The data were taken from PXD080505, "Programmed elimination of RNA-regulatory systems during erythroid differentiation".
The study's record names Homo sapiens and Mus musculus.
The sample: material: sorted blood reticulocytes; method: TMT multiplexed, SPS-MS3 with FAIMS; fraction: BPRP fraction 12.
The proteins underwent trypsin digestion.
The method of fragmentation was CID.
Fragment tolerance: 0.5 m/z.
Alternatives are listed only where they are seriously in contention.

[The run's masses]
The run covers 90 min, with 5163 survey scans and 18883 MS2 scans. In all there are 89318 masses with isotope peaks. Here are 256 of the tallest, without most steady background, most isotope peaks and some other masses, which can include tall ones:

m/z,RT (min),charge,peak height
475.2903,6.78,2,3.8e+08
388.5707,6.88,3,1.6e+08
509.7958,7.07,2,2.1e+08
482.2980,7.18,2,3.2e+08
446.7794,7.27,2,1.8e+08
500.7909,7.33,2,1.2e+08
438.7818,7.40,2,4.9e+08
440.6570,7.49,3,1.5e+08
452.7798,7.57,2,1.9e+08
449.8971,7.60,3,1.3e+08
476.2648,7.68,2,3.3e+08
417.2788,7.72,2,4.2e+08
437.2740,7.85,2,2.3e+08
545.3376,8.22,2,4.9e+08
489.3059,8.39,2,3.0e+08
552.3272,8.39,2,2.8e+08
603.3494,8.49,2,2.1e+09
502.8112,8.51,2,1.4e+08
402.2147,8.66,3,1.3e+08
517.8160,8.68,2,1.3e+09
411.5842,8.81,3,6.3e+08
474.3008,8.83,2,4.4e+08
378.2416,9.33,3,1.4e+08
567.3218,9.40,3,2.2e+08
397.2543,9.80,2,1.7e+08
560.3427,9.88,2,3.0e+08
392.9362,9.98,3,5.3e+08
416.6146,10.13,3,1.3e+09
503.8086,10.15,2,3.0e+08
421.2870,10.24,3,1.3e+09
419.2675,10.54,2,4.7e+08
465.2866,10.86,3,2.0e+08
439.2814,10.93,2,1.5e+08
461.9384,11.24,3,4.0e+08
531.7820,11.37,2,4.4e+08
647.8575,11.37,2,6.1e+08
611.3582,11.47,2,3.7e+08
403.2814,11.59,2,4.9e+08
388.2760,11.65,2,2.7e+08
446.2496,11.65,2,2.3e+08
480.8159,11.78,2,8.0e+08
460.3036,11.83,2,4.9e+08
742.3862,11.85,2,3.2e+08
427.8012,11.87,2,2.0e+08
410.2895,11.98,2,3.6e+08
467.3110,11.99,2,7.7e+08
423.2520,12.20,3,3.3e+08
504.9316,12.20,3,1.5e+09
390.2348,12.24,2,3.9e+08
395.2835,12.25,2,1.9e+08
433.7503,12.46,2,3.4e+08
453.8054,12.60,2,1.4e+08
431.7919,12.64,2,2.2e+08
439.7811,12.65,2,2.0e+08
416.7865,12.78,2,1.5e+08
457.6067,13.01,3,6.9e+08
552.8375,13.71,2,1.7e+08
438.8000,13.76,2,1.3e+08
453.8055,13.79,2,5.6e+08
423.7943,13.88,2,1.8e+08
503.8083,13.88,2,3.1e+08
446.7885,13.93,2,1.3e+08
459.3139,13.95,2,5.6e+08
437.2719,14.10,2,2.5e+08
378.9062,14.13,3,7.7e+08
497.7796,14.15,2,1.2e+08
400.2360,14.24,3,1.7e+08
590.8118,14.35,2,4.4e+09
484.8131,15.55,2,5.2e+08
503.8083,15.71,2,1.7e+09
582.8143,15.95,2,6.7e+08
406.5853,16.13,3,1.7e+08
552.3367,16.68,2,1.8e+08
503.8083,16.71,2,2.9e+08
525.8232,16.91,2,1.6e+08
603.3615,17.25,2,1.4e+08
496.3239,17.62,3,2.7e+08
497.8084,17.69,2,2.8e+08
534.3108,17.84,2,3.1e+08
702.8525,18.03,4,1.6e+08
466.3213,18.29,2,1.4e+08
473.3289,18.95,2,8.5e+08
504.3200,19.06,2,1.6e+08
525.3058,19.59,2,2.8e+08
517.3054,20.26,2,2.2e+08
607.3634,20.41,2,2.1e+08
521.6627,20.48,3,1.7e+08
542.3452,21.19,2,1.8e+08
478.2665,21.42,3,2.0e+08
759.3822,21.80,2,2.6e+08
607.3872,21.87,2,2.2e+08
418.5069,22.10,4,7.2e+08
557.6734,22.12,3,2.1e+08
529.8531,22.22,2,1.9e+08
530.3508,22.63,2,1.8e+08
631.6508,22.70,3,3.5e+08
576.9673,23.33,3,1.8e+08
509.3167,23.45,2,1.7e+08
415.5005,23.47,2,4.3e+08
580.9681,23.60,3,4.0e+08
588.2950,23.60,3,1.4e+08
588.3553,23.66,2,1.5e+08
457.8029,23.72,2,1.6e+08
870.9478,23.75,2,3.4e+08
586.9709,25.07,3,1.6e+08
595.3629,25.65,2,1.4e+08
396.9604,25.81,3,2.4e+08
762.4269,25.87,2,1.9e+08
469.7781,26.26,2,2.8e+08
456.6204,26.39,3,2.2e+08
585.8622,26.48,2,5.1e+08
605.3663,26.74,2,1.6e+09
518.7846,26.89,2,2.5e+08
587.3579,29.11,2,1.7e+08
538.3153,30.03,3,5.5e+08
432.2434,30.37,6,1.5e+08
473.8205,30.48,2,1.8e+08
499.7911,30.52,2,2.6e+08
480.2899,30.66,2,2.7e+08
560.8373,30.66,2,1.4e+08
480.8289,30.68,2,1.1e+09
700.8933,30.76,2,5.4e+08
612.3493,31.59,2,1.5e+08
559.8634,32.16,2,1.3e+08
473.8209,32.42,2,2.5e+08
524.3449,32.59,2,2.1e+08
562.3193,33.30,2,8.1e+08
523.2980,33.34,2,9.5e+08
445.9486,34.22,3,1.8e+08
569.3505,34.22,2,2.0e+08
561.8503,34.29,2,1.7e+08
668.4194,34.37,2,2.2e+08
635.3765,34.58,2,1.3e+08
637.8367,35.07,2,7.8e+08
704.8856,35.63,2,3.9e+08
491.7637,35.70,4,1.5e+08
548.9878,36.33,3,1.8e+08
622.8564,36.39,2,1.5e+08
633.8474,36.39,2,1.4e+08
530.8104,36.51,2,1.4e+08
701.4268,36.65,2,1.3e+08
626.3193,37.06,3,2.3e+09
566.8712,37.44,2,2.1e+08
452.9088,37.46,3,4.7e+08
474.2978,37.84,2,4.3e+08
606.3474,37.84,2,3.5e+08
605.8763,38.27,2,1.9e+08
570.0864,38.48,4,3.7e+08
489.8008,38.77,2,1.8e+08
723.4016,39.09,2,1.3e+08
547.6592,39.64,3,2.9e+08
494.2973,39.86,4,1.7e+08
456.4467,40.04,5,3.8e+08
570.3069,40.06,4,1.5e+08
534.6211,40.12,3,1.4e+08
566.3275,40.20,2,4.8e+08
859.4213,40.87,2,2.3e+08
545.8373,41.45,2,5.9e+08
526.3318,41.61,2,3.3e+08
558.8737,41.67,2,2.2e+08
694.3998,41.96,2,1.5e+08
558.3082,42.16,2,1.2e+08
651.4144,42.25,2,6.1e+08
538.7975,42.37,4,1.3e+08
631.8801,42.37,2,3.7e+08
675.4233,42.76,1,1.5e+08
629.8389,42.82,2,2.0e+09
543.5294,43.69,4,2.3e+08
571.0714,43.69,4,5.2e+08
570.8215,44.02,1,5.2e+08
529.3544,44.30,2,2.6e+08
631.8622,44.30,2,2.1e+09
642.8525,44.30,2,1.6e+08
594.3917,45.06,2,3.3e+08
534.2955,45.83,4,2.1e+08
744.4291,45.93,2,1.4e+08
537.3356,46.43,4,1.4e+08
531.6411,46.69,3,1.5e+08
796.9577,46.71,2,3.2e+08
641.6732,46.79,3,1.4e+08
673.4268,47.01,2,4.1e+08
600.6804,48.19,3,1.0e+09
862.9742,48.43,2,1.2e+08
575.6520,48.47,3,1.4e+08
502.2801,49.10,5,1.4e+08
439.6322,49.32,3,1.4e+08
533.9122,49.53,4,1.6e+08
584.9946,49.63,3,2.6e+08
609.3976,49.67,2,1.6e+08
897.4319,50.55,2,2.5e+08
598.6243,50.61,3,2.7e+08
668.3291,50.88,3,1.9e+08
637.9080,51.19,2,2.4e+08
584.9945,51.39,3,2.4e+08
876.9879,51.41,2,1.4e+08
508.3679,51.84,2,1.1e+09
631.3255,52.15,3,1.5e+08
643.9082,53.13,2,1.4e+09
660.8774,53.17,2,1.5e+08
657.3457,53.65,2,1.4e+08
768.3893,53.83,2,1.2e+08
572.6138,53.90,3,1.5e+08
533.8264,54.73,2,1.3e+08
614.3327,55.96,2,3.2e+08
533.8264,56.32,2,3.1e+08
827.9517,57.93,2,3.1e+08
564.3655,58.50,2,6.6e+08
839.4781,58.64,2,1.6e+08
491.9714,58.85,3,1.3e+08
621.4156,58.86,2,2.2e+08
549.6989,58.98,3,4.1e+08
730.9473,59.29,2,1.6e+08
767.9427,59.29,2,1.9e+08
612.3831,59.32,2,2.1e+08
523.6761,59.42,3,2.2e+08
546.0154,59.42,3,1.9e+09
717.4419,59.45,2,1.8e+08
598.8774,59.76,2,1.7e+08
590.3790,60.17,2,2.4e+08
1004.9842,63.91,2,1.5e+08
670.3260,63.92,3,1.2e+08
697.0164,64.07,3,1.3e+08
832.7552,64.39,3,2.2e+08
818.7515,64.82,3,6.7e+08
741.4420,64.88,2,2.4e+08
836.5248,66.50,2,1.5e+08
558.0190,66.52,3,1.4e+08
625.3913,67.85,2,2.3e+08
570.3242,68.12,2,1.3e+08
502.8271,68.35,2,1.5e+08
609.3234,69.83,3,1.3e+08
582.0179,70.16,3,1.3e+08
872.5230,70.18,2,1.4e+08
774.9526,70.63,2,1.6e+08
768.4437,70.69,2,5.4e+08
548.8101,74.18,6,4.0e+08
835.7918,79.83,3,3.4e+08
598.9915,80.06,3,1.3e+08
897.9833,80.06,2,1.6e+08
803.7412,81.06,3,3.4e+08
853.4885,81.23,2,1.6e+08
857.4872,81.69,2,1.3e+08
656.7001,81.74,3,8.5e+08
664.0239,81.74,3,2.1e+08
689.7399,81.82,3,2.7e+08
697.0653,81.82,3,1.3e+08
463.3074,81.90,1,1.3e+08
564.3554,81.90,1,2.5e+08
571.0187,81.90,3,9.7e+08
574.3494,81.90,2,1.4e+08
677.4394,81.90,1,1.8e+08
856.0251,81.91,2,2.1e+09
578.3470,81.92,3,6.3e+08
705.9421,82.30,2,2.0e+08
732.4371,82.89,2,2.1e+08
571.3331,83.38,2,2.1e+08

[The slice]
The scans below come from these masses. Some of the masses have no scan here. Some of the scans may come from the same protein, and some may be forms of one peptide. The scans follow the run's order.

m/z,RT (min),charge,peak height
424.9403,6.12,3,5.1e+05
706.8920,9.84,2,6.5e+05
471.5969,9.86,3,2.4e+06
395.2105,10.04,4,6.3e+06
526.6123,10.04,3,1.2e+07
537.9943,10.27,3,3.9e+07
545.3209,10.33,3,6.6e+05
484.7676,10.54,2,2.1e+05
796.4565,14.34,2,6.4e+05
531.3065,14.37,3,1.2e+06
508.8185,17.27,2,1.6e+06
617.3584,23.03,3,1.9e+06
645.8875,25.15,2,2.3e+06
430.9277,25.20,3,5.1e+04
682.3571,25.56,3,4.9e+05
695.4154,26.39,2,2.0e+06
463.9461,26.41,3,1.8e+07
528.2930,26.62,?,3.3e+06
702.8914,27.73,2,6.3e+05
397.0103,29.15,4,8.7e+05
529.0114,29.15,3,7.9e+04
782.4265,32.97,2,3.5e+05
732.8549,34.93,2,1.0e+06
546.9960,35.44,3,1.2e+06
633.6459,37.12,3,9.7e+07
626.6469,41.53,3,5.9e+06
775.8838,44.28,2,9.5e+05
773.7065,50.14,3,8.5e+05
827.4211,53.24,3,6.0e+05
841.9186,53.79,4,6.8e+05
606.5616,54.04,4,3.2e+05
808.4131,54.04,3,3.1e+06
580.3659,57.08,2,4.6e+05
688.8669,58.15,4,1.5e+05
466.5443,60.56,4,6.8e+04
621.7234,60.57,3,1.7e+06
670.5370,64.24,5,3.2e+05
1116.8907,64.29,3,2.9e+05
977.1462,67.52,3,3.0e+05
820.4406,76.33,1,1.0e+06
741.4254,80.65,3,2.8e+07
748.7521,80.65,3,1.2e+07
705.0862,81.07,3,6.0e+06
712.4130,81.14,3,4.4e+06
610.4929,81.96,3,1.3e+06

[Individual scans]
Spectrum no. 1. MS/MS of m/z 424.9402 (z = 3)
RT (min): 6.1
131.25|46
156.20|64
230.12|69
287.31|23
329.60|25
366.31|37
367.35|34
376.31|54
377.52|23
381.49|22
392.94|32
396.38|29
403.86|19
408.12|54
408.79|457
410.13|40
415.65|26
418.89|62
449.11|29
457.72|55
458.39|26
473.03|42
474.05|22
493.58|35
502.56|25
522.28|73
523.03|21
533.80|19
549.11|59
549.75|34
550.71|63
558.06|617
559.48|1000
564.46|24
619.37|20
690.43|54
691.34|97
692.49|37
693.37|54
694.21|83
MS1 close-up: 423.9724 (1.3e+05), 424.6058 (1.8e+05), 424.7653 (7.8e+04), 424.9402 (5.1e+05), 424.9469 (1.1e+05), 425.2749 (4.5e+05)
Potential peptides: none found

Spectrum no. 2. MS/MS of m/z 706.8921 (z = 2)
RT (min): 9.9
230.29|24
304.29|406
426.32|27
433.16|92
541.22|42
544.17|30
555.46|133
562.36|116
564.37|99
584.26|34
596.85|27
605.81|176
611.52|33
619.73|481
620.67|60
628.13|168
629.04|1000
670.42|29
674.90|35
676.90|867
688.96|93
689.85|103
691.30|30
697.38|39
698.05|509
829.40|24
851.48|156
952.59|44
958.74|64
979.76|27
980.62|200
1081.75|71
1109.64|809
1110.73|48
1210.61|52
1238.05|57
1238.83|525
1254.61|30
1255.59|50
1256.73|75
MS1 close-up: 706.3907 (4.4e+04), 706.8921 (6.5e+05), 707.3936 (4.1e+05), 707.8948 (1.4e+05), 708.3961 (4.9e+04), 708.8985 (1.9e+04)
Potential peptides:
#1 [TMT6plex]-LK[TMT6plex]EEEER plus a sodium ion in place of a proton (+21.982 Da), site not determined	90%
Peak labels: 304.29: y2 +ER | 433.16: y3 +E | 562.36: y4 +E | 851.48: b3 +[TMT6plex]-LK[TMT6plex]E[Cation:Na] | 980.62: b4 +E | 1109.64: b5 +E | 555.46: b5(2+) | 1238.83: b6 +E | 619.73: b6(2+) | 544.17: y4-18 | 952.59: a4 | 1081.75: a5 | 1210.61: a6 | 698.05: prec-18(2+) | 1110.73: b5 isotope

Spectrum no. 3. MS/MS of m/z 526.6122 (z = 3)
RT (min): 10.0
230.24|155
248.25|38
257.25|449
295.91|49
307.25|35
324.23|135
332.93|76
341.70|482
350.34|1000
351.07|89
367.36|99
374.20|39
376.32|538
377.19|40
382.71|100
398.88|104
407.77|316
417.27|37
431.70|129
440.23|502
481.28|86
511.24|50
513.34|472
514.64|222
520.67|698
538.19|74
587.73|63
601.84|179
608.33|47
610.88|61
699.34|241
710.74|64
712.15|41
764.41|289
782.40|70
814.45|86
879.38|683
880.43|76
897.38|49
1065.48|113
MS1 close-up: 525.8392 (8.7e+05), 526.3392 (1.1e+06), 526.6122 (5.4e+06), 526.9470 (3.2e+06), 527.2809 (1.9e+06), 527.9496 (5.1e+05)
Potential peptides:
#1 [TMT6plex]-HNGPEN[Deamidated]WHK[TMT6plex]	99%
Peak labels: 376.32: y1 +K[TMT6plex] | 513.34: y2 +H | 257.25: y2(2+) | 699.34: y3 +W | 350.34: y3(2+) | 814.45: y4 +N[Deamidated] | 407.77: y4(2+) | 367.36: b1 +[TMT6plex]-H | 481.28: b2 +N | 538.19: b3 +G | 764.41: b5 +PE | 382.71: b5(2+) | 879.38: b6 +N[Deamidated] | 440.23: b6(2+) | 1065.48: b7 +W | 601.84: b8(2+) +H | 431.70: b6-17(2+) or b6-18(2+) | 377.19: y1 isotope | 880.43: b6 isotope

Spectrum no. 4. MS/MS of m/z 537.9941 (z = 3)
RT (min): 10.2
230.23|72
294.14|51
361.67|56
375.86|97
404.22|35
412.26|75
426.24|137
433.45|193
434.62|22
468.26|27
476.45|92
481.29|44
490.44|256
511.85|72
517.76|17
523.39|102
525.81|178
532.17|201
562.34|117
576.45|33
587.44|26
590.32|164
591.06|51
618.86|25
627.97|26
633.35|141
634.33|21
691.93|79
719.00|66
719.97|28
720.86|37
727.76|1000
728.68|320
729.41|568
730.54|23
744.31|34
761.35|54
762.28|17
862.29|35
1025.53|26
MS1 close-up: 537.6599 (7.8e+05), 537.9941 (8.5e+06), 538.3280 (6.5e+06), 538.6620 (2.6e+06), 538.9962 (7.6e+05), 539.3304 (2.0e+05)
Potential peptides:
#1 [TMT6plex]-K[TMT6plex]YTQAEGK[TMT6plex]	99%
Peak labels: 433.45: y2 +GK[TMT6plex] | 562.34: y3 +E | 633.35: y4 +A | 761.35: y5 +Q | 862.29: y6 +T | 1025.53: y7 +Y | 587.44: b1 +[TMT6plex]-K[TMT6plex] | 375.86: b2(2+) +Y | 426.24: b3(2+) +T | 490.44: b4(2+) +Q | 525.81: b5(2+) +A | 590.32: b6(2+) +E | 618.86: b7(2+) +G | 481.29: b4-18(2+) | 532.17: prec-18(3+) | 434.62: y2 isotope | 634.33: y4 isotope | 762.28: y5 isotope

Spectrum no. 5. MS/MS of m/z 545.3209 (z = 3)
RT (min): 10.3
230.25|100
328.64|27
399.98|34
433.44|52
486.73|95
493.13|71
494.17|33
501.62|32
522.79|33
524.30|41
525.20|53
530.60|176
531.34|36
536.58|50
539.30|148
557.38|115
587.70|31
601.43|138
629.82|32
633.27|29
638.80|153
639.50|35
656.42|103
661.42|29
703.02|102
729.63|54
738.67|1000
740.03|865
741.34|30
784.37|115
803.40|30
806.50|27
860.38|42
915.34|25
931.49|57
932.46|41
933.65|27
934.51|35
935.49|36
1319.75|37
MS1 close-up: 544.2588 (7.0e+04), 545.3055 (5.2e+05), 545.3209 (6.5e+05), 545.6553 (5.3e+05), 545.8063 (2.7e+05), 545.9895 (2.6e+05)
Potential peptides: no peptide assigned

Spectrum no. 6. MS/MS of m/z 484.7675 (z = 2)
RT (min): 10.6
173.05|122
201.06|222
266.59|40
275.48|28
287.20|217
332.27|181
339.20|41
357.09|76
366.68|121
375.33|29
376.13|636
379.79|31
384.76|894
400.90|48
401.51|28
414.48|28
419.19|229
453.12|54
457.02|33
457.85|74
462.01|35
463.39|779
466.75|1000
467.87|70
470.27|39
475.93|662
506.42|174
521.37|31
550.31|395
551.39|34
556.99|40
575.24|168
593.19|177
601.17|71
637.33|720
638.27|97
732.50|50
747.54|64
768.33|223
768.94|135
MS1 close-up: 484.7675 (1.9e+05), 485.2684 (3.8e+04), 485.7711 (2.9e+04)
Potential peptides:
#1 SLMSSSK[TMT6plex]	98%
Peak labels: 376.13: y1 +K[TMT6plex] | 463.39: y2 +S | 550.31: y3 +S | 637.33: y4 +S | 768.33: y5 +M | 384.76: y5(2+) | 201.06: b2 +SL | 332.27: b3 +M | 419.19: b4 +S | 593.19: b6 +SS | 575.24: b6-18 | 173.05: a2 | 475.93: prec-18(2+) | 551.39: y3 isotope | 638.27: y4 isotope

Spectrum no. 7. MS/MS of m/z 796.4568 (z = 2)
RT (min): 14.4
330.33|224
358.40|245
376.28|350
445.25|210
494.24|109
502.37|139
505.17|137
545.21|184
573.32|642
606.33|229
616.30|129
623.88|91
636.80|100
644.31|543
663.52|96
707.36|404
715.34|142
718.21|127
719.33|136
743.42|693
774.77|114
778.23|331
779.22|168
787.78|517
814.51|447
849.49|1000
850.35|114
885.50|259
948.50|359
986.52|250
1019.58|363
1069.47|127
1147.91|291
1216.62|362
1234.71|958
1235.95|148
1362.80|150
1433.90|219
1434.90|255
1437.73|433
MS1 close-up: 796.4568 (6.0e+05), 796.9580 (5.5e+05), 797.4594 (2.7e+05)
Potential peptides:
#1 [TMT6plex]-QSGAAVAATTEK[TMT6plex]	99%
Peak labels: 376.28: y1 +K[TMT6plex] | 505.17: y2 +E | 606.33: y3 +T | 707.36: y4 +T | 849.49: y6 +AA | 948.50: y7 +V | 1019.58: y8 +A | 1234.71: y11 +SGA | 445.25: b2 +[TMT6plex]-QS | 502.37: b3 +G | 573.32: b4 +A | 644.31: b5 +A | 743.42: b6 +V | 814.51: b7 +A | 885.50: b8 +A | 986.52: b9 +T | 1216.62: b11 +TE | 330.33: a1 | 616.30: a5 | 358.40: b1 or y1-18 | 787.78: prec-18(2+) | 850.35: y6 isotope

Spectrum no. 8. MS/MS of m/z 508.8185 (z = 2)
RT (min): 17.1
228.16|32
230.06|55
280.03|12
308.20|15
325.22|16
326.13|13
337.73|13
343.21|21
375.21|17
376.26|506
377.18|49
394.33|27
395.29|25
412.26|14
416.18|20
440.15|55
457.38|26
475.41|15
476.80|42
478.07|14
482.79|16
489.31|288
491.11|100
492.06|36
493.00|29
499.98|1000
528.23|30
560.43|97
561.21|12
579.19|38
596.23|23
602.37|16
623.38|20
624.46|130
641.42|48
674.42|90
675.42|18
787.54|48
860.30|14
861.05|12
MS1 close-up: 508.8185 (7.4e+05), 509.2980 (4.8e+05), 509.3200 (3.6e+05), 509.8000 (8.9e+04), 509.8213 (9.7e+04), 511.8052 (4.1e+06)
Potential peptides:
#1 QTLNAIK[TMT6plex]	98%
Peak labels: 376.26: y1 +K[TMT6plex] | 489.31: y2 +I | 560.43: y3 +A | 674.42: y4 +N | 787.54: y5 +L | 394.33: y5(2+) | 230.06: b2 +QT | 343.21: b3 +L | 457.38: b4 +N | 528.23: b5 +A | 641.42: b6 +I | 440.15: b4-17 | 624.46: b6-17 | 499.98: prec-18(2+) | 377.18: y1 isotope | 675.42: y4 isotope

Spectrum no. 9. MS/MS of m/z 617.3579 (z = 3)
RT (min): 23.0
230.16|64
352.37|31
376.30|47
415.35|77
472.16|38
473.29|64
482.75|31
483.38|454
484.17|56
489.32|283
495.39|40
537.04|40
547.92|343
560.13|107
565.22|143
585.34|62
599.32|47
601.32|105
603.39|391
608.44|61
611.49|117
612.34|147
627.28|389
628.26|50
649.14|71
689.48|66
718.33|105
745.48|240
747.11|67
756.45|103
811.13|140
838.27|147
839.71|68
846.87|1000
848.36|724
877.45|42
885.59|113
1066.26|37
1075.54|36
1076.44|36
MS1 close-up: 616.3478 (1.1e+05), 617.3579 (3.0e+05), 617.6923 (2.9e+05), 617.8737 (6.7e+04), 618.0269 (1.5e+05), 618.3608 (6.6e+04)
Potential peptides: none found

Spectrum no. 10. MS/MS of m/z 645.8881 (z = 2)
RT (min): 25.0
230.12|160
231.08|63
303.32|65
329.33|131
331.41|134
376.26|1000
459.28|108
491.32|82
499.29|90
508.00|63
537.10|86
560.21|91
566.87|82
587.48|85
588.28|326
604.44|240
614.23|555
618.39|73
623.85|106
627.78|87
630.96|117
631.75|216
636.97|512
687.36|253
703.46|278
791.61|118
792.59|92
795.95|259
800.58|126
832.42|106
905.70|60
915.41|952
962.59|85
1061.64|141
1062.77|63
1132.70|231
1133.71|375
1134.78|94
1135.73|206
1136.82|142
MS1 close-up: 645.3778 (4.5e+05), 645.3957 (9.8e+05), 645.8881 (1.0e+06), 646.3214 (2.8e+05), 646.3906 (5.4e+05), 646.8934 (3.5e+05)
Potential peptides:
#1 [TMT6plex]-TQEVLDK[TMT6plex]	99%
Peak labels: 376.26: y1 +K[TMT6plex] | 491.32: y2 +D | 604.44: y3 +L | 703.46: y4 +V | 832.42: y5 +E | 459.28: b2 +[TMT6plex]-TQ | 588.28: b3 +E | 687.36: b4 +V | 800.58: b5 +L | 915.41: b6 +D | 303.32: a1 | 560.21: a3 | 636.97: prec-18(2+)

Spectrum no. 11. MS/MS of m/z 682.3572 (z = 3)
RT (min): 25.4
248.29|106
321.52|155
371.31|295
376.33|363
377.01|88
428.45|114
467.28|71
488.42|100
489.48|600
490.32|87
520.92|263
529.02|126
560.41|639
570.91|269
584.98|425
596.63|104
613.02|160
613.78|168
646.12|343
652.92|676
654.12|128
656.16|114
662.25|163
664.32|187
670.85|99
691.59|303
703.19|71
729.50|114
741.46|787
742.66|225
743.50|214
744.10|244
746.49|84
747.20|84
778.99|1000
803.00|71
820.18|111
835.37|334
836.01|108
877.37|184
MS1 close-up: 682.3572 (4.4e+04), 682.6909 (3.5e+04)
Potential peptides:
#1 [TMT6plex]-AGHM[Oxidation]VPSDQGEMALK[TMT6plex]	99%
Peak labels: 376.33: y1 +K[TMT6plex] | 489.48: y2 +L | 560.41: y3 +A | 691.59: y4 +M | 877.37: y6 +GE | 652.92: y10(2+) | 248.29: b3(2+) +[TMT6plex]-AGH | 741.46: b5 +M[Oxidation]V | 371.31: b5(2+) | 520.92: b8(2+) +PSD | 584.98: b9(2+) +Q | 613.78: b10(2+) +G | 778.99: b13(2+) +EMA | 835.37: b14(2+) +L | 467.28: a3 | 490.32: y2 isotope | 742.66: b5 isotope

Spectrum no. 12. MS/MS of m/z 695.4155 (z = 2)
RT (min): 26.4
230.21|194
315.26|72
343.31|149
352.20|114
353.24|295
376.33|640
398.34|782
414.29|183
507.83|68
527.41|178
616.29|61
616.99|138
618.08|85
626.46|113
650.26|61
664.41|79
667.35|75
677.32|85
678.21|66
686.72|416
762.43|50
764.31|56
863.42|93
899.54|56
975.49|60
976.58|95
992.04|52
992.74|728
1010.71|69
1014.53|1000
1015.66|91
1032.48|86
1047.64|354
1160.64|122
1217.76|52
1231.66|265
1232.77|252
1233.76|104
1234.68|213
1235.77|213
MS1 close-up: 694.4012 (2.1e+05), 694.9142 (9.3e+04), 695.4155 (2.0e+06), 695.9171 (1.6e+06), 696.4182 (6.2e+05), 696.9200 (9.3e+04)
Potential peptides:
#1 [TMT6plex]-IAIVNHDK[TMT6plex] plus a sodium ion in place of a proton (+21.982 Da), site not determined	90%
Peak labels: 376.33: y1 +K[TMT6plex] | 650.26: y3 +HD[Cation:Na] | 764.31: y4 +N | 863.42: y5 +V | 976.58: y6 +I | 1047.64: y7 +A | 343.31: b1 +[TMT6plex]-I | 414.29: b2 +A | 527.41: b3 +I | 626.46: b4 +V | 1014.53: b7 +NHD[Cation:Na] | 507.83: b7(2+) | 315.26: a1 | 686.72: prec-18(2+) | 1015.66: b7 isotope

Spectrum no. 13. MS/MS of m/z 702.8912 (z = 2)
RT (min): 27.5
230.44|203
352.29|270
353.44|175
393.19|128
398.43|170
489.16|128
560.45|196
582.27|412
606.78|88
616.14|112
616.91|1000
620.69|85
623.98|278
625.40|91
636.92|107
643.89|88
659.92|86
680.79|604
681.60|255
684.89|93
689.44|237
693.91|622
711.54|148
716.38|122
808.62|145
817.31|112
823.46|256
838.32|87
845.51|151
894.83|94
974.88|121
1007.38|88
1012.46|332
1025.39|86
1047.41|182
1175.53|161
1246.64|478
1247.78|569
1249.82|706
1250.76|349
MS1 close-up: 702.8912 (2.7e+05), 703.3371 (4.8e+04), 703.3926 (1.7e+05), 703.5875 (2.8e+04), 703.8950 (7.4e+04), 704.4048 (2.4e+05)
Potential peptides:
#1 [TMT6plex]-YATEEALK[TMT6plex] + a sodium ion in place of a proton (+21.982 Da) (site open)	90%
Peak labels: 489.16: y2 +LK[TMT6plex] | 560.45: y3 +A | 711.54: y4 +E[Cation:Na] | 1012.46: y7 +ATE | 393.19: b1 +[TMT6plex]-Y | 845.51: b5 | 823.46: y5-17 | 817.31: a5 | 693.91: prec-18(2+)

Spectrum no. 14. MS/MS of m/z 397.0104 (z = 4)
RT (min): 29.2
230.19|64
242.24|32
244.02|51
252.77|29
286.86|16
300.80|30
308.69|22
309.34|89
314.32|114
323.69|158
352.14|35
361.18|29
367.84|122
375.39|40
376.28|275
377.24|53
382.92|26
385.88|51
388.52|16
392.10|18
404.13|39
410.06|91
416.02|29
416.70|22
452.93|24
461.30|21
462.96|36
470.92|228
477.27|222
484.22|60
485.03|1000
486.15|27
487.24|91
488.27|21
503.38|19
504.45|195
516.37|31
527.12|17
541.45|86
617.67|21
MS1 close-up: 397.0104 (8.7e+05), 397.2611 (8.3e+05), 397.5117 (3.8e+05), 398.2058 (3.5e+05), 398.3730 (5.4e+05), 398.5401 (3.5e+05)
Potential peptides:
#1 [TMT6plex]-FK[TMT6plex]PHLQK[TMT6plex]	99%
Peak labels: 376.28: y1 +K[TMT6plex] | 504.45: y2 +Q | 309.34: y3(2+) +L | 367.84: b2(2+) +[TMT6plex]-FK[TMT6plex] | 485.03: b4(2+) +PH | 323.69: b4(3+) | 541.45: b5(2+) +L | 487.24: y2-17 | 488.27: y2-17 isotope

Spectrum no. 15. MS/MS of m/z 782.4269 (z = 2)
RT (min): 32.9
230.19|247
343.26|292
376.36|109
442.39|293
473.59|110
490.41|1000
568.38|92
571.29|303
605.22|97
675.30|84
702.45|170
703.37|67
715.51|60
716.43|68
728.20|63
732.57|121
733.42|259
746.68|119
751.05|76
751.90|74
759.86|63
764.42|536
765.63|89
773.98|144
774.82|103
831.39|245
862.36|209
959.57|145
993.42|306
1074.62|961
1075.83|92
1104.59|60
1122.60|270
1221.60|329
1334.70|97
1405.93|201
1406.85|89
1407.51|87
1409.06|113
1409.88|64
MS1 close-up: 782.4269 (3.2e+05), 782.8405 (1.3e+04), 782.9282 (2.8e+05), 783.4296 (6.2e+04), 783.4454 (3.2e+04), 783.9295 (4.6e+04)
Potential peptides:
#1 [TMT6plex]-IVEMEQDNK[TMT6plex]	99%
Peak labels: 376.36: y1 +K[TMT6plex] | 490.41: y2 +N | 605.22: y3 +D | 733.42: y4 +Q | 862.36: y5 +E | 993.42: y6 +M | 1122.60: y7 +E | 1221.60: y8 +V | 343.26: b1 +[TMT6plex]-I | 442.39: b2 +V | 571.29: b3 +E | 702.45: b4 +M | 831.39: b5 +E | 959.57: b6 +Q | 1074.62: b7 +D | 715.51: y4-18 | 716.43: y4-17 | 1104.59: y7-18 | 703.37: b4 isotope

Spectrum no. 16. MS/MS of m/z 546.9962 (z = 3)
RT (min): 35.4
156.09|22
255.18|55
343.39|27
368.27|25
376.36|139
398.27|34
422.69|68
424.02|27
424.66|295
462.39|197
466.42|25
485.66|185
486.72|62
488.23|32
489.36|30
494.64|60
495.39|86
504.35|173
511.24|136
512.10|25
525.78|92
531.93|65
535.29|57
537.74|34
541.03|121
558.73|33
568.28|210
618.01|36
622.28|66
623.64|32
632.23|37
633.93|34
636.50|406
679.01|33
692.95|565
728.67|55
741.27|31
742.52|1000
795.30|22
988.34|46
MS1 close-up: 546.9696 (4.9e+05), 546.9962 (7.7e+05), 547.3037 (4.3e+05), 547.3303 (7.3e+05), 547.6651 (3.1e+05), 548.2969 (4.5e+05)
Potential peptides:
#1 [TMT6plex]-K[TMT6plex]YAAELHLVH	99%
Peak labels: 156.09: y1 +H | 255.18: y2 +V | 368.27: y3 +L | 511.24: b5(2+) | 568.28: b6(2+) +L | 636.50: b7(2+) +H | 424.66: b7(3+) | 692.95: b8(2+) +L | 462.39: b8(3+) | 742.52: b9(2+) +V | 495.39: b9(3+) | 541.03: prec-18(3+)

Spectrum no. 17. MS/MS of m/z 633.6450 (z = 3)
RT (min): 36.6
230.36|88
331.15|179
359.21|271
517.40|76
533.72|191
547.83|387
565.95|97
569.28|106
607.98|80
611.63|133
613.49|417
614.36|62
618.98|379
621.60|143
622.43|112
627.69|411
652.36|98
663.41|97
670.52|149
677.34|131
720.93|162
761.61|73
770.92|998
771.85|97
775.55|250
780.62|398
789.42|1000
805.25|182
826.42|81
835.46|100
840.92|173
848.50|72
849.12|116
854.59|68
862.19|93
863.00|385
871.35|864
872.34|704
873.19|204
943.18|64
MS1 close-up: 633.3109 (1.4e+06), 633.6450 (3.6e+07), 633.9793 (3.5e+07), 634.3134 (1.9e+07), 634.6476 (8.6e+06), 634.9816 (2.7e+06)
Potential peptides:
#1 [TMT6plex]-EPITVSSEQMSHFR with a sodium ion in place of a proton (+21.982 Da); the site is not settled	90%
Peak labels: 230.36: y3(2+) +HFR | 677.34: y5 +MS | 805.25: y6 +Q | 565.95: y9(2+) +SSE[Cation:Na] | 770.92: y13(2+) | 359.21: b1 +[TMT6plex]-E | 569.28: b3 +PI | 670.52: b4 +T | 547.83: b8(2+) | 611.63: b9(2+) +Q | 720.93: b11(2+) +MS | 789.42: b12(2+) +H | 863.00: b13(2+) +F | 652.36: b4-18 | 780.62: b12-18(2+) | 331.15: a1 | 627.69: prec-18(3+)

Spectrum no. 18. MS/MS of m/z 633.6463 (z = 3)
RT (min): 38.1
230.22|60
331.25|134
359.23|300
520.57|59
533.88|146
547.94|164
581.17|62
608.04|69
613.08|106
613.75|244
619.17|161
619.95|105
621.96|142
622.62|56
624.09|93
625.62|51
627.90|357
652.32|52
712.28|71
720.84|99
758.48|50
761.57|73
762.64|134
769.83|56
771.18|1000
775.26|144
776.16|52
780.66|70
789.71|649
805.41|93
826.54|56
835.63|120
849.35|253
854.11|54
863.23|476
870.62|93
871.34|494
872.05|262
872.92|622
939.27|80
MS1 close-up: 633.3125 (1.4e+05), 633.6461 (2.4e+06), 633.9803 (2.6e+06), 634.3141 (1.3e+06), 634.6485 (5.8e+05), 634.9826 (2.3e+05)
Potential peptides:
#1 [TMT6plex]-EPITVSSEQMSHFR with a sodium ion in place of a proton (+21.982 Da); the site is not settled	35%
Peak labels: 230.22: y3(2+) +HFR | 805.41: y6 +QMS | 771.18: y13(2+) | 359.23: b1 +[TMT6plex]-E | 547.94: b8(2+) | 720.84: b11(2+) +QMS | 789.71: b12(2+) +H | 863.23: b13(2+) +F | 652.32: b4-18 | 854.11: b13-18(2+) | 331.25: a1 | 627.90: prec-18(3+)

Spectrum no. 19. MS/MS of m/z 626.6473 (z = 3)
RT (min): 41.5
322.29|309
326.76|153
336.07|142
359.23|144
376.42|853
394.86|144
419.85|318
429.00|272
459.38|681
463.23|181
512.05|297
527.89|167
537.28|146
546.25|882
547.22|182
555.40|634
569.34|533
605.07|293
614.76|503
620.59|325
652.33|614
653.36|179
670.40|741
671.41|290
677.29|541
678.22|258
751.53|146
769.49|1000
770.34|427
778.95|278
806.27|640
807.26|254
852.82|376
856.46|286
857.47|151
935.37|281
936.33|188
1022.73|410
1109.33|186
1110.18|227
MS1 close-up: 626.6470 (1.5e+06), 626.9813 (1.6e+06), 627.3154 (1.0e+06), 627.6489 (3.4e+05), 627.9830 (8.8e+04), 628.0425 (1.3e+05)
Relative to scan 17, this peptide measures about 20.99 Da lighter. Shared peaks include that scan's b1, b3, b4 and y5. Shifted by that mass, divided by the ion's charge: scan 17's b8(2+) to 537.28, b12(2+) to 778.95, b13(2+) to 852.82, y9(2+) to 555.40.
Potential peptides:
#1 [TMT6plex]-EPITVSSEQ[Deamidated]MSHFR	98%
Peak labels: 322.29: y2 +FR | 459.38: y3 +H | 546.25: y4 +S | 677.29: y5 +M | 806.27: y6 +Q[Deamidated] | 935.37: y7 +E | 512.05: y8(2+) +S | 1109.33: y9 +S | 555.40: y9(2+) | 605.07: y10(2+) +V | 359.23: b1 +[TMT6plex]-E | 569.34: b3 +PI | 670.40: b4 +T | 769.49: b5 +V | 856.46: b6 +S | 537.28: b8(2+) +SE | 778.95: b12(2+) | 852.82: b13(2+) +F | 652.33: b4-18 | 463.23: b7-18(2+) | 527.89: b8-18(2+) | 751.53: y13-18(2+) or b5-18 | 620.59: prec-18(3+) | 547.22: y4 isotope | 653.36: b4-18 isotope | 671.41: b4 isotope | 678.22: y5 isotope | 770.34: b5 isotope | 807.26: y6 isotope | 857.47: b6 isotope | 936.33: y7 isotope

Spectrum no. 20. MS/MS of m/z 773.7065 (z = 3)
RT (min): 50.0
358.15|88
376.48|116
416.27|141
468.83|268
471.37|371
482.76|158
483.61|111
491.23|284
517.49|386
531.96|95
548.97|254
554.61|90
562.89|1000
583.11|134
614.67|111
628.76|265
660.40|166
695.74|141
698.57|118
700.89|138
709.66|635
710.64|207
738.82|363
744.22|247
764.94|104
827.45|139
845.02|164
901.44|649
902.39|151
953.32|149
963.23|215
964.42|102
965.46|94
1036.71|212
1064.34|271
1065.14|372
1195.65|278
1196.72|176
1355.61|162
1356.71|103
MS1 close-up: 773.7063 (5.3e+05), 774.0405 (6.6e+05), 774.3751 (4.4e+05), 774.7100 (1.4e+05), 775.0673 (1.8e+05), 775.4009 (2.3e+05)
Potential peptides:
#1 [TMT6plex]-QIPSDGHC[Carbamidomethyl]MYGALEDQLR	99%
Peak labels: 416.27: y3 +QLR | 660.40: y5 +ED | 901.44: y8 +GAL | 1195.65: y10 +MY | 1355.61: y11 +C[Carbamidomethyl] | 517.49: y13(3+) +GH | 358.15: b1 +[TMT6plex]-Q | 471.37: b2 +I | 827.45: b6 | 482.76: b7(2+) +H | 562.89: b8(2+) +C[Carbamidomethyl] | 628.76: b9(2+) +M | 709.66: b10(2+) +Y | 738.82: b11(2+) +G | 700.89: b10-18(2+) | 764.94: b12-18(2+) | 902.39: y8 isotope | 1196.72: y10 isotope | 1356.71: y11 isotope

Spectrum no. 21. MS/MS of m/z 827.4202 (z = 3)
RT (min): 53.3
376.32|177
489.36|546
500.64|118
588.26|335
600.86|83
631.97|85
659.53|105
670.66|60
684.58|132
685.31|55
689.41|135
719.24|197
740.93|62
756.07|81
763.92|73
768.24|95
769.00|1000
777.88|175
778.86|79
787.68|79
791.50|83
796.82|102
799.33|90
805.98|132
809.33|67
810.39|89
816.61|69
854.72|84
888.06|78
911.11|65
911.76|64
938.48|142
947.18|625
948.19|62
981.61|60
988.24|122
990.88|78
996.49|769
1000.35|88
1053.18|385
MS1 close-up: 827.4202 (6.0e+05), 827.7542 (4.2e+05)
Potential peptides:
#1 [TMT6plex]-GHSFNVEFDDSQDNAVLK[TMT6plex]	99%
Peak labels: 376.32: y1 +K[TMT6plex] | 489.36: y2 +L | 588.26: y3 +V | 659.53: y4 +A | 740.93: y11(2+) | 1000.35: b7 | 500.64: b7(2+) | 631.97: b9(2+) +FD | 689.41: b10(2+) +D | 947.18: b15(2+) | 996.49: b16(2+) +V | 1053.18: b17(2+) +L | 600.86: y9-18(2+) | 854.72: b13(2+) or y13(2+)

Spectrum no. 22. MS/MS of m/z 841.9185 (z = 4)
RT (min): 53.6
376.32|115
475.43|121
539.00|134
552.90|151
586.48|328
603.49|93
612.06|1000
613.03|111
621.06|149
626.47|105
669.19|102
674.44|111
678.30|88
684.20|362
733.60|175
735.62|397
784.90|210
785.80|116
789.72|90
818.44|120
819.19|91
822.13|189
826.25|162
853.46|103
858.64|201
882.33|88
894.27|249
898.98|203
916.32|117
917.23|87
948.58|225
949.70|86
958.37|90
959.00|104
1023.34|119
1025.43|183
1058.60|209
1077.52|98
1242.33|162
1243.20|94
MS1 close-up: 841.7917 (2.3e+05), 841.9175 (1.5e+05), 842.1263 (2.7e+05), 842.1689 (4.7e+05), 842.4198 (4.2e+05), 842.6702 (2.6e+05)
Potential peptides:
#1 [TMT6plex]-TLNFNEEGDAEEAM[Oxidation]VDNW[Oxidation]RPAQPLK[TMT6plex]	70%
Peak labels: 376.32: y1 +K[TMT6plex] | 586.48: y3 +PL | 621.06: y8(2+) | 735.62: y10(2+) +DN | 858.64: y12(2+) +M[Oxidation]V | 894.27: y13(2+) +A | 1023.34: y15(2+) +EE | 1058.60: y16(2+) +A | 1077.52: b7 | 898.98: b14(2+) | 1242.33: b19(2+) | 948.58: b6 or b15(2+)

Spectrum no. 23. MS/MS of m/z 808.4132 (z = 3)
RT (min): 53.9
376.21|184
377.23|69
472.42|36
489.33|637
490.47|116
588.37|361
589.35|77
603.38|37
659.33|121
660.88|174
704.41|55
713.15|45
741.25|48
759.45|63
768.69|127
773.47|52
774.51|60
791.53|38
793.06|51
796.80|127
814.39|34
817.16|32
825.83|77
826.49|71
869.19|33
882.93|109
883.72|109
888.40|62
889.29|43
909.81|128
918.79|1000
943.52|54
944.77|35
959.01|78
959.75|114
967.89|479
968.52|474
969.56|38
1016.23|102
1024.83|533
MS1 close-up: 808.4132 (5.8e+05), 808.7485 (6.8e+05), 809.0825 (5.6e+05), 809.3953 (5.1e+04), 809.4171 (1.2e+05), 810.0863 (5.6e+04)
Compared with scan 21, this peptide measures about 57.02 Da lighter. Recurring here: scan 21's y1, y2, y3 and y4. Shifted by that mass, divided by the ion's charge: that scan's b7 to 943.52 (b6 here), b9(2+) to 603.38 (b8(2+) here), b10(2+) to 660.88 (b9(2+) here), b15(2+) to 918.79 (b14(2+) here), b16(2+) to 967.89 (b15(2+) here).
Potential peptides:
#1 [TMT6plex]-HSFNVEFDDSQDNAVLK[TMT6plex]	99%
Peak labels: 376.21: y1 +K[TMT6plex] | 489.33: y2 +L | 588.37: y3 +V | 659.33: y4 +A | 773.47: y5 +N | 888.40: y6 +D | 814.39: b5 | 943.52: b6 +E | 603.38: b8(2+) +FD | 660.88: b9(2+) +D | 704.41: b10(2+) +S | 768.69: b11(2+) +Q | 825.83: b12(2+) +D | 882.93: b13(2+) +N | 918.79: b14(2+) +A | 967.89: b15(2+) +V | 1024.83: b16(2+) +L | 796.80: y12-17(2+) or y12-18(2+) | 909.81: b14-17(2+) or b14-18(2+) | 1016.23: y7 or b16-17(2+) | 490.47: y2 isotope | 589.35: y3 isotope | 889.29: y6 isotope

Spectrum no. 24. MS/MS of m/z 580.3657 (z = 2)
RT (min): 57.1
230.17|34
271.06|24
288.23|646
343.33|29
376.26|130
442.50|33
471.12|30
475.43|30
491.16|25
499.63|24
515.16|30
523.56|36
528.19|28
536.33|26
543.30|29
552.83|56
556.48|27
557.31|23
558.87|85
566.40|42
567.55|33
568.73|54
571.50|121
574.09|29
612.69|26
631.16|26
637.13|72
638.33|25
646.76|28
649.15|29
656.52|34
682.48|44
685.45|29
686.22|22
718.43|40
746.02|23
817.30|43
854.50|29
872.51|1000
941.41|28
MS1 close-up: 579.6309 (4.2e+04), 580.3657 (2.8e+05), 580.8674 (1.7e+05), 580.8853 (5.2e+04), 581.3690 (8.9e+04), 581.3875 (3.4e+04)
Potential peptides:
#1 [TMT6plex]-IVTITDLR	95%
Peak labels: 288.23: y2 +LR | 718.43: y6 | 343.33: b1 +[TMT6plex]-I | 543.30: b3 +VT | 656.52: b4 +I | 872.51: b6 +TD | 854.50: b6-18 | 571.50: prec-18(2+)

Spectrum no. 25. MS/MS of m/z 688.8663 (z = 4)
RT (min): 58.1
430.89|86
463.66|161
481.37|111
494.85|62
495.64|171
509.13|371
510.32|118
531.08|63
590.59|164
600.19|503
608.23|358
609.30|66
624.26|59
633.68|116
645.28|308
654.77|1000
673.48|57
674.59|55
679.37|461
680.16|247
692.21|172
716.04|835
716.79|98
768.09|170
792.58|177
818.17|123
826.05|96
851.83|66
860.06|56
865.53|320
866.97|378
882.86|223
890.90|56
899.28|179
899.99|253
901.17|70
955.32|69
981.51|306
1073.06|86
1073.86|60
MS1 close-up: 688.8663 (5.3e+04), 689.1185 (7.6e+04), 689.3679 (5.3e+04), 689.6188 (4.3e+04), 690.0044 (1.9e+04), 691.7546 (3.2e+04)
Potential peptides:
#1 [TMT6plex]-GSK[TMT6plex]EEQRDYVFYLAVGNYR	99%
Peak labels: 509.13: y4 | 608.23: y5 +V | 679.37: y6 +A | 792.58: y7 +L | 955.32: y8 +Y | 882.86: y14(2+) | 430.89: b4(2+) | 495.64: b5(2+) +E | 826.05: b10(2+) | 899.28: b11(2+) +F | 600.19: b11(3+) | 981.51: b12(2+) +Y | 692.21: b13(3+) +L | 1073.06: b14(2+) +A | 716.04: b14(3+) | 510.32: y4 isotope | 609.30: y5 isotope

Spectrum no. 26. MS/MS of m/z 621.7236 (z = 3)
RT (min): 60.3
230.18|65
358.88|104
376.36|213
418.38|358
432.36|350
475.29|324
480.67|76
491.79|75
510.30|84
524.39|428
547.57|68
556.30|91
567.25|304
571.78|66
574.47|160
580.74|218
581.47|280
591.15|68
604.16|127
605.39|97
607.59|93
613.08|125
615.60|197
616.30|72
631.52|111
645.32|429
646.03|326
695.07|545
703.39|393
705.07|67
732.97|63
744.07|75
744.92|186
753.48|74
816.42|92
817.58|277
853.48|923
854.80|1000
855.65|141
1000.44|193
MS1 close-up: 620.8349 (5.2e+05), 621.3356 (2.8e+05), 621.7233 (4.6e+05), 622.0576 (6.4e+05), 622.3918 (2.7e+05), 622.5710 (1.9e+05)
Potential peptides:
#1 [TMT6plex]-EK[TMT6plex]FPSIEVVK[TMT6plex]	99%
Peak labels: 376.36: y1 +K[TMT6plex] | 475.29: y2 +V | 703.39: y4 +EV | 816.42: y5 +I | 1000.44: y7 +PS | 358.88: b2(2+) +[TMT6plex]-EK[TMT6plex] | 432.36: b3(2+) +F | 480.67: b4(2+) +P | 524.39: b5(2+) +S | 580.74: b6(2+) +I | 645.32: b7(2+) +E | 695.07: b8(2+) +V | 744.92: b9(2+) +V | 556.30: y3-18 | 491.79: y7-18(2+) | 744.07: y9-18(2+) | 571.78: b6-18(2+) | 574.47: y3 or y8(2+)

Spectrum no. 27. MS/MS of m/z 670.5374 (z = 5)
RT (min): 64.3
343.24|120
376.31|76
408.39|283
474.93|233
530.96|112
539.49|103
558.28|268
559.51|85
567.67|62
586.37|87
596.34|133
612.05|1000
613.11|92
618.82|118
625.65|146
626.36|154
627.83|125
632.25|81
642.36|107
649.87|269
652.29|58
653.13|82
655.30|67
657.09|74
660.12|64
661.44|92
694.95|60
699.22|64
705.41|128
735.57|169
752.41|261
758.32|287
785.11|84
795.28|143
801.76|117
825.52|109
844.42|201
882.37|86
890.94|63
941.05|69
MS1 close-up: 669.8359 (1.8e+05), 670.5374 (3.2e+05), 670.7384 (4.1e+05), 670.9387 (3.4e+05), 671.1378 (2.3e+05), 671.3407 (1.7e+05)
Potential peptides:
#1 [TMT6plex]-TLNFNEEGDAEEAM[Oxidation]VDNWRPAQPLK[TMT6plex]	85%
#2 [TMT6plex]-TLNFNEEGDAEEAMVDNW[Oxidation]RPAQPLK[TMT6plex]	5%
Positional isomers that this scan does not fully resolve.
Peak labels, assuming the first: 376.31: y1 +K[TMT6plex] | 586.37: y3 +PL | 758.32: y18(3+) | 558.28: b3 +[TMT6plex]-TLN | 705.41: b4 +F | 825.52: b13(2+) | 882.37: y6 or y21(3+)

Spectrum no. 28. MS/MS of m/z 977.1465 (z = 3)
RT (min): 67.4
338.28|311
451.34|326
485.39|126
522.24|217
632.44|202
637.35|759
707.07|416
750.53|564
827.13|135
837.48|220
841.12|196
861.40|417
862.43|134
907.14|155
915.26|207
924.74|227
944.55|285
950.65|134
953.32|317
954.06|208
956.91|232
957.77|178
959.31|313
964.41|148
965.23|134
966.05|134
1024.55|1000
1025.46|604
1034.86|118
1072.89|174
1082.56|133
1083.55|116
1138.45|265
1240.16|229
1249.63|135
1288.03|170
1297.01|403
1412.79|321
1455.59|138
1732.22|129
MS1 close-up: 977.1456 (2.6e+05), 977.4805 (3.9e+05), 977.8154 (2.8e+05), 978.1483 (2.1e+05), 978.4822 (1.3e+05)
Potential peptides:
#1 [TMT6plex]-AIAFTQYPQYSC[Carbamidomethyl]STTGSSLN[Deamidated]AIYR	95%
Peak labels: 338.28: y2 +YR | 451.34: y3 +I | 522.24: y4 +A | 637.35: y5 +N[Deamidated] | 750.53: y6 +L | 837.48: y7 +S | 1082.56: y10 +TGS | 841.12: y15(2+) | 953.32: y17(2+) +PQ | 1034.86: y18(2+) +Y | 485.39: b3 +[TMT6plex]-AIA | 632.44: b4 +F | 861.40: b6 +TQ | 1024.55: b7 +Y | 1412.79: b10 +PQY | 924.74: b14(2+) | 1240.16: b21(2+) | 1297.01: b22(2+) +I | 944.55: y17-18(2+) | 707.07: b10(2+) or y13-18(2+) | 1249.63: b9 or y22-18(2+) | 862.43: b6 isotope | 1025.46: b7 isotope | 1083.55: y10 isotope

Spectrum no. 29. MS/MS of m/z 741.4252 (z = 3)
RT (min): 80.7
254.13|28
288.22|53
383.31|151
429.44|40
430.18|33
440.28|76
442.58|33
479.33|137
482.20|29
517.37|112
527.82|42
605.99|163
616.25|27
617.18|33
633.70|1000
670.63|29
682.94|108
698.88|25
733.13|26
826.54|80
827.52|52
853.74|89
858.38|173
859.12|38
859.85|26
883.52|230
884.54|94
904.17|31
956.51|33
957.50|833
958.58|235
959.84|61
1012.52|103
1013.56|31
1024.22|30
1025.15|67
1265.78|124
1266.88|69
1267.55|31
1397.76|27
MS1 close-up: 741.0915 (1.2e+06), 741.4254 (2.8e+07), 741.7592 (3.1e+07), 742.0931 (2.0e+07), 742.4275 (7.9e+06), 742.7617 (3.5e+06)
Potential peptides:
#1 [TMT6plex]-EGDTIIVPGVEGPIVTQIR	99%
Peak labels: 288.22: y2 +IR | 517.37: y4 +TQ | 616.25: y5 +V | 826.54: y7 +PI | 883.52: y8 +G | 1012.52: y9 +E | 1265.78: y12 +PGV | 633.70: y12(2+) | 682.94: y13(2+) +V | 858.38: b6 | 957.50: b7 +V | 479.33: b7(2+) | 605.99: b10(2+) +PGV | 670.63: b11(2+) +E | 698.88: b12(2+) +G | 853.74: b15(2+) +PIV | 827.52: y7 isotope | 884.54: y8 isotope | 958.58: b7 isotope | 1013.56: y9 isotope | 1266.88: y12 isotope

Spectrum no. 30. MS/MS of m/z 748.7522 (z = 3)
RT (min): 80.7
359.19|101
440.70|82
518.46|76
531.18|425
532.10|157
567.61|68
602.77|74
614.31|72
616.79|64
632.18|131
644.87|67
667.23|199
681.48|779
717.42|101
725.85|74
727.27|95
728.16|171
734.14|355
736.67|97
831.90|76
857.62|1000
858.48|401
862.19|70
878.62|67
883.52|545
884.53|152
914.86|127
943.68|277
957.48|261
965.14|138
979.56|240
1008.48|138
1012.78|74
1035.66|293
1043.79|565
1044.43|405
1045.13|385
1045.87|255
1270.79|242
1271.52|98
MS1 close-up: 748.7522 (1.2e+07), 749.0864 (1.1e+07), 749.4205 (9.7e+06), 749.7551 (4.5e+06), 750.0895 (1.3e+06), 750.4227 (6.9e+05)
Compared with scan 29, the neutral mass is about 21.98 Da heavier. Shared peaks include scan 29's b7 and y8. Shifted by that mass, divided by the ion's charge: scan 29's b11(2+) to 681.48.
Potential peptides:
#1 [TMT6plex]-EGDTIIVPGVEGPIVTQIR + a sodium ion in place of a proton (+21.982 Da) (site open)	90%
Peak labels: 883.52: y8 | 567.61: y10(2+) +VE[Cation:Na] | 857.62: y16(2+) | 943.68: y18(2+) +GD | 359.19: b1 +[TMT6plex]-E | 531.18: b3 +GD | 632.18: b4 +T | 957.48: b7 +IIV | 681.48: b11(2+) | 1035.66: b18(2+) | 614.31: b4-18 | 727.27: b5-18 | 717.42: a5 | 914.86: b16(2+) or y17(2+) | 532.10: b3 isotope | 884.53: y8 isotope

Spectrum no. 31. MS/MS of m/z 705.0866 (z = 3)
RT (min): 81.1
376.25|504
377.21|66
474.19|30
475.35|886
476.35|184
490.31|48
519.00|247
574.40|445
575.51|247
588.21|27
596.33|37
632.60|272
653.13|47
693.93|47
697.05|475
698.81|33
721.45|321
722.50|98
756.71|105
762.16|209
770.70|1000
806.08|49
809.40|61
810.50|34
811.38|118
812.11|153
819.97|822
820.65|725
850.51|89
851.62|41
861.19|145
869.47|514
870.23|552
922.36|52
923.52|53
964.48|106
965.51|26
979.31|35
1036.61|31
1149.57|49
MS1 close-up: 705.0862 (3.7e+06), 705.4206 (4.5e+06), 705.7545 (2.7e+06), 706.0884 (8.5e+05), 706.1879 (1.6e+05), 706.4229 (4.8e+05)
Potential peptides:
#1 [TMT6plex]-HEVTILGGLNEFVVK[TMT6plex]	99%
Peak labels: 376.25: y1 +K[TMT6plex] | 475.35: y2 +V | 574.40: y3 +V | 721.45: y4 +F | 850.51: y5 +E | 964.48: y6 +N | 596.33: y9(2+) +GGL | 653.13: y10(2+) +L | 490.31: b7(2+) | 1036.61: b8 +G | 519.00: b8(2+) | 1149.57: b9 +L | 632.60: b10(2+) +N | 697.05: b11(2+) +E | 770.70: b12(2+) +F | 819.97: b13(2+) +V | 869.47: b14(2+) +V | 811.38: b13-17(2+) or b13-18(2+) | 377.21: y1 isotope | 476.35: y2 isotope | 722.50: y4 isotope | 851.62: y5 isotope | 965.51: y6 isotope

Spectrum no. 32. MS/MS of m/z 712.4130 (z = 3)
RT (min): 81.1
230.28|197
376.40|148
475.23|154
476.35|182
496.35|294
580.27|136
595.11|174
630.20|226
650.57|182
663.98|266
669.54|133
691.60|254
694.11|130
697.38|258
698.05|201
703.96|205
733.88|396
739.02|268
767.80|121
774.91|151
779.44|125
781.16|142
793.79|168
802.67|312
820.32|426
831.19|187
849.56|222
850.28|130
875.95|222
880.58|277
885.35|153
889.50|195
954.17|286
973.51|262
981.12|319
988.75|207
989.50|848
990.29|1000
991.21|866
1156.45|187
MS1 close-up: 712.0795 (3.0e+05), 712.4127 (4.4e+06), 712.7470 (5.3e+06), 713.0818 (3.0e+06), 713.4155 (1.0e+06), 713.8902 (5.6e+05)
Relative to scan 31, this peptide measures about 21.98 Da heavier. Shared peaks include that scan's y1 and y2. Moved by the same mass, divided by the ion's charge: scan 31's b13(2+) to 831.19, b14(2+) to 880.58, y10(2+) to 663.98.
Potential peptides:
#1 [TMT6plex]-HEVTILGGLNEFVVK[TMT6plex], carrying a sodium ion in place of a proton (+21.982 Da) at an undetermined site	90%
Peak labels: 376.40: y1 +K[TMT6plex] | 475.23: y2 +V | 663.98: y10(2+) | 820.32: y13(2+) +VTI | 885.35: y14(2+) +E | 496.35: b2 +[TMT6plex]-HE | 831.19: b13(2+) | 880.58: b14(2+) +V

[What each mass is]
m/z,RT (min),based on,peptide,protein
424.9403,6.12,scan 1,no label,-
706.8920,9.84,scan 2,"[TMT6plex]-LK[TMT6plex]EEEER, carrying a sodium ion in place of a proton (+21.982 Da) at an undetermined site",Eif5b (or a close relative)
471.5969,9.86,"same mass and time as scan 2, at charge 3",[TMT6plex]-LK[TMT6plex]EEEER with a sodium ion in place of a proton (+21.982 Da); the site is not settled,Eif5b (or a close relative)
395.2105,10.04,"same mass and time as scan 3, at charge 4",[TMT6plex]-HNGPEN[Deamidated]WHK[TMT6plex],Ca2
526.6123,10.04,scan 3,[TMT6plex]-HNGPEN[Deamidated]WHK[TMT6plex],Ca2
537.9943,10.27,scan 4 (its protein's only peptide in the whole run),[TMT6plex]-K[TMT6plex]YTQAEGK[TMT6plex],Acyp1 (rests on one peptide)
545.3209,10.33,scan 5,no label,-
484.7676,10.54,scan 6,SLMSSSK[TMT6plex],Ecpas
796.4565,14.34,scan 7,[TMT6plex]-QSGAAVAATTEK[TMT6plex],Fech
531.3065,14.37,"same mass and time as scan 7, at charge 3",[TMT6plex]-QSGAAVAATTEK[TMT6plex],Fech
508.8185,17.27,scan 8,QTLNAIK[TMT6plex],Eif5b
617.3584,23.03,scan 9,no label,-
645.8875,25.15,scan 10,[TMT6plex]-TQEVLDK[TMT6plex],Acsl5
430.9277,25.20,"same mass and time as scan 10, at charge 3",[TMT6plex]-TQEVLDK[TMT6plex],Acsl5
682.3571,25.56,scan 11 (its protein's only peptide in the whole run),[TMT6plex]-AGHM[Oxidation]VPSDQGEMALK[TMT6plex],Scpep1 (rests on one peptide)
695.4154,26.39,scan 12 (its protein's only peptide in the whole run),"[TMT6plex]-IAIVNHDK[TMT6plex], carrying a sodium ion in place of a proton (+21.982 Da) at an undetermined site",Abce1 (rests on one peptide)
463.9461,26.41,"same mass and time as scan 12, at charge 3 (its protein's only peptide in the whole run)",[TMT6plex]-IAIVNHDK[TMT6plex] with a sodium ion in place of a proton (+21.982 Da) (unlocalised),Abce1 (rests on one peptide)
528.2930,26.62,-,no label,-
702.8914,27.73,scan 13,"[TMT6plex]-YATEEALK[TMT6plex] plus a sodium ion in place of a proton (+21.982 Da), site not determined",Ube2h
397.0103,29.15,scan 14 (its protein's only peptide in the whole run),[TMT6plex]-FK[TMT6plex]PHLQK[TMT6plex],Tnfaip8 (rests on one peptide)
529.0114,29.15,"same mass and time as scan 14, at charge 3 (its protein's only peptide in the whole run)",[TMT6plex]-FK[TMT6plex]PHLQK[TMT6plex],Tnfaip8 (rests on one peptide)
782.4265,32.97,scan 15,[TMT6plex]-IVEMEQDNK[TMT6plex],Arhgap45
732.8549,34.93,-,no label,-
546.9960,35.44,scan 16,[TMT6plex]-K[TMT6plex]YAAELHLVH,Ca2 (or a close relative)
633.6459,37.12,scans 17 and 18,[TMT6plex]-EPITVSSEQMSHFR + a sodium ion in place of a proton (+21.982 Da) (site open),Ca2
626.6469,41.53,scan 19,[TMT6plex]-EPITVSSEQ[Deamidated]MSHFR,Ca2
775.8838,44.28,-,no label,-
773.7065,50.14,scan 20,[TMT6plex]-QIPSDGHC[Carbamidomethyl]MYGALEDQLR,Otud6b
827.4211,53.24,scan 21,[TMT6plex]-GHSFNVEFDDSQDNAVLK[TMT6plex],Ca2
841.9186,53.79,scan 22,[TMT6plex]-TLNFNEEGDAEEAM[Oxidation]VDNW[Oxidation]RPAQPLK[TMT6plex] (uncertain),"Ca2, if the peptide is right"
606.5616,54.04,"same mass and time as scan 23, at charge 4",[TMT6plex]-HSFNVEFDDSQDNAVLK[TMT6plex],Ca2
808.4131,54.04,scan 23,[TMT6plex]-HSFNVEFDDSQDNAVLK[TMT6plex],Ca2
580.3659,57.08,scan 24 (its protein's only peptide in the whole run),[TMT6plex]-IVTITDLR,Stambp (rests on one peptide)
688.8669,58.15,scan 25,[TMT6plex]-GSK[TMT6plex]EEQRDYVFYLAVGNYR,Fis1
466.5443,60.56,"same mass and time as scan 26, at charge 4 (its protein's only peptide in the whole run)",[TMT6plex]-EK[TMT6plex]FPSIEVVK[TMT6plex],Tifa (rests on one peptide)
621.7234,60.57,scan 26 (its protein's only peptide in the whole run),[TMT6plex]-EK[TMT6plex]FPSIEVVK[TMT6plex],Tifa (rests on one peptide)
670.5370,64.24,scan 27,[TMT6plex]-TLNFNEEGDAEEAM[Oxidation]VDNWRPAQPLK[TMT6plex] (site uncertain),Ca2
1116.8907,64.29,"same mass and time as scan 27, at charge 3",[TMT6plex]-TLNFNEEGDAEEAM[Oxidation]VDNWRPAQPLK[TMT6plex] (site uncertain),Ca2
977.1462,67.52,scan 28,[TMT6plex]-AIAFTQYPQYSC[Carbamidomethyl]STTGSSLN[Deamidated]AIYR,Fech
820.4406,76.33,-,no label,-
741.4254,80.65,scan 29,[TMT6plex]-EGDTIIVPGVEGPIVTQIR,Eif5b
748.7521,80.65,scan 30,"[TMT6plex]-EGDTIIVPGVEGPIVTQIR and a sodium ion in place of a proton (+21.982 Da), position not fixed by the fragments",Eif5b
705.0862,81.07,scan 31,[TMT6plex]-HEVTILGGLNEFVVK[TMT6plex],Ube2h
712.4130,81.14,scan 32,"[TMT6plex]-HEVTILGGLNEFVVK[TMT6plex], carrying a sodium ion in place of a proton (+21.982 Da) at an undetermined site",Ube2h
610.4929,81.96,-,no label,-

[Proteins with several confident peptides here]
- Scans 2, 8, 29 and 30: 3 peptides of Eukaryotic translation initiation factor 5B (Eif5b, Q05D44). These scans cover residues 350-356, 880-898 and 965-971 of its 1216 residues. 1 of the peptides could also come from a close relative.
- Scans 3, 16, 17, 19, 21, 23 and 27: 6 peptides of Carbonic anhydrase 2 (Ca2, P00920). These scans cover residues 10-18, 63-80, 113-122 and 213-251 of its 260 residues. 1 of the peptides could also come from a close relative. Scans 18 and 22 may belong here too.
- Scans 7 and 28: 2 peptides of Ferrochelatase, mitochondrial (Fech, P22315). These scans cover residues 37-48 and 184-207 of its 422 residues.
- Scans 13, 31 and 32: 2 peptides of Ubiquitin-conjugating enzyme E2 H (Ube2h, P62257). These scans cover residues 23-37 and 148-155 of its 183 residues.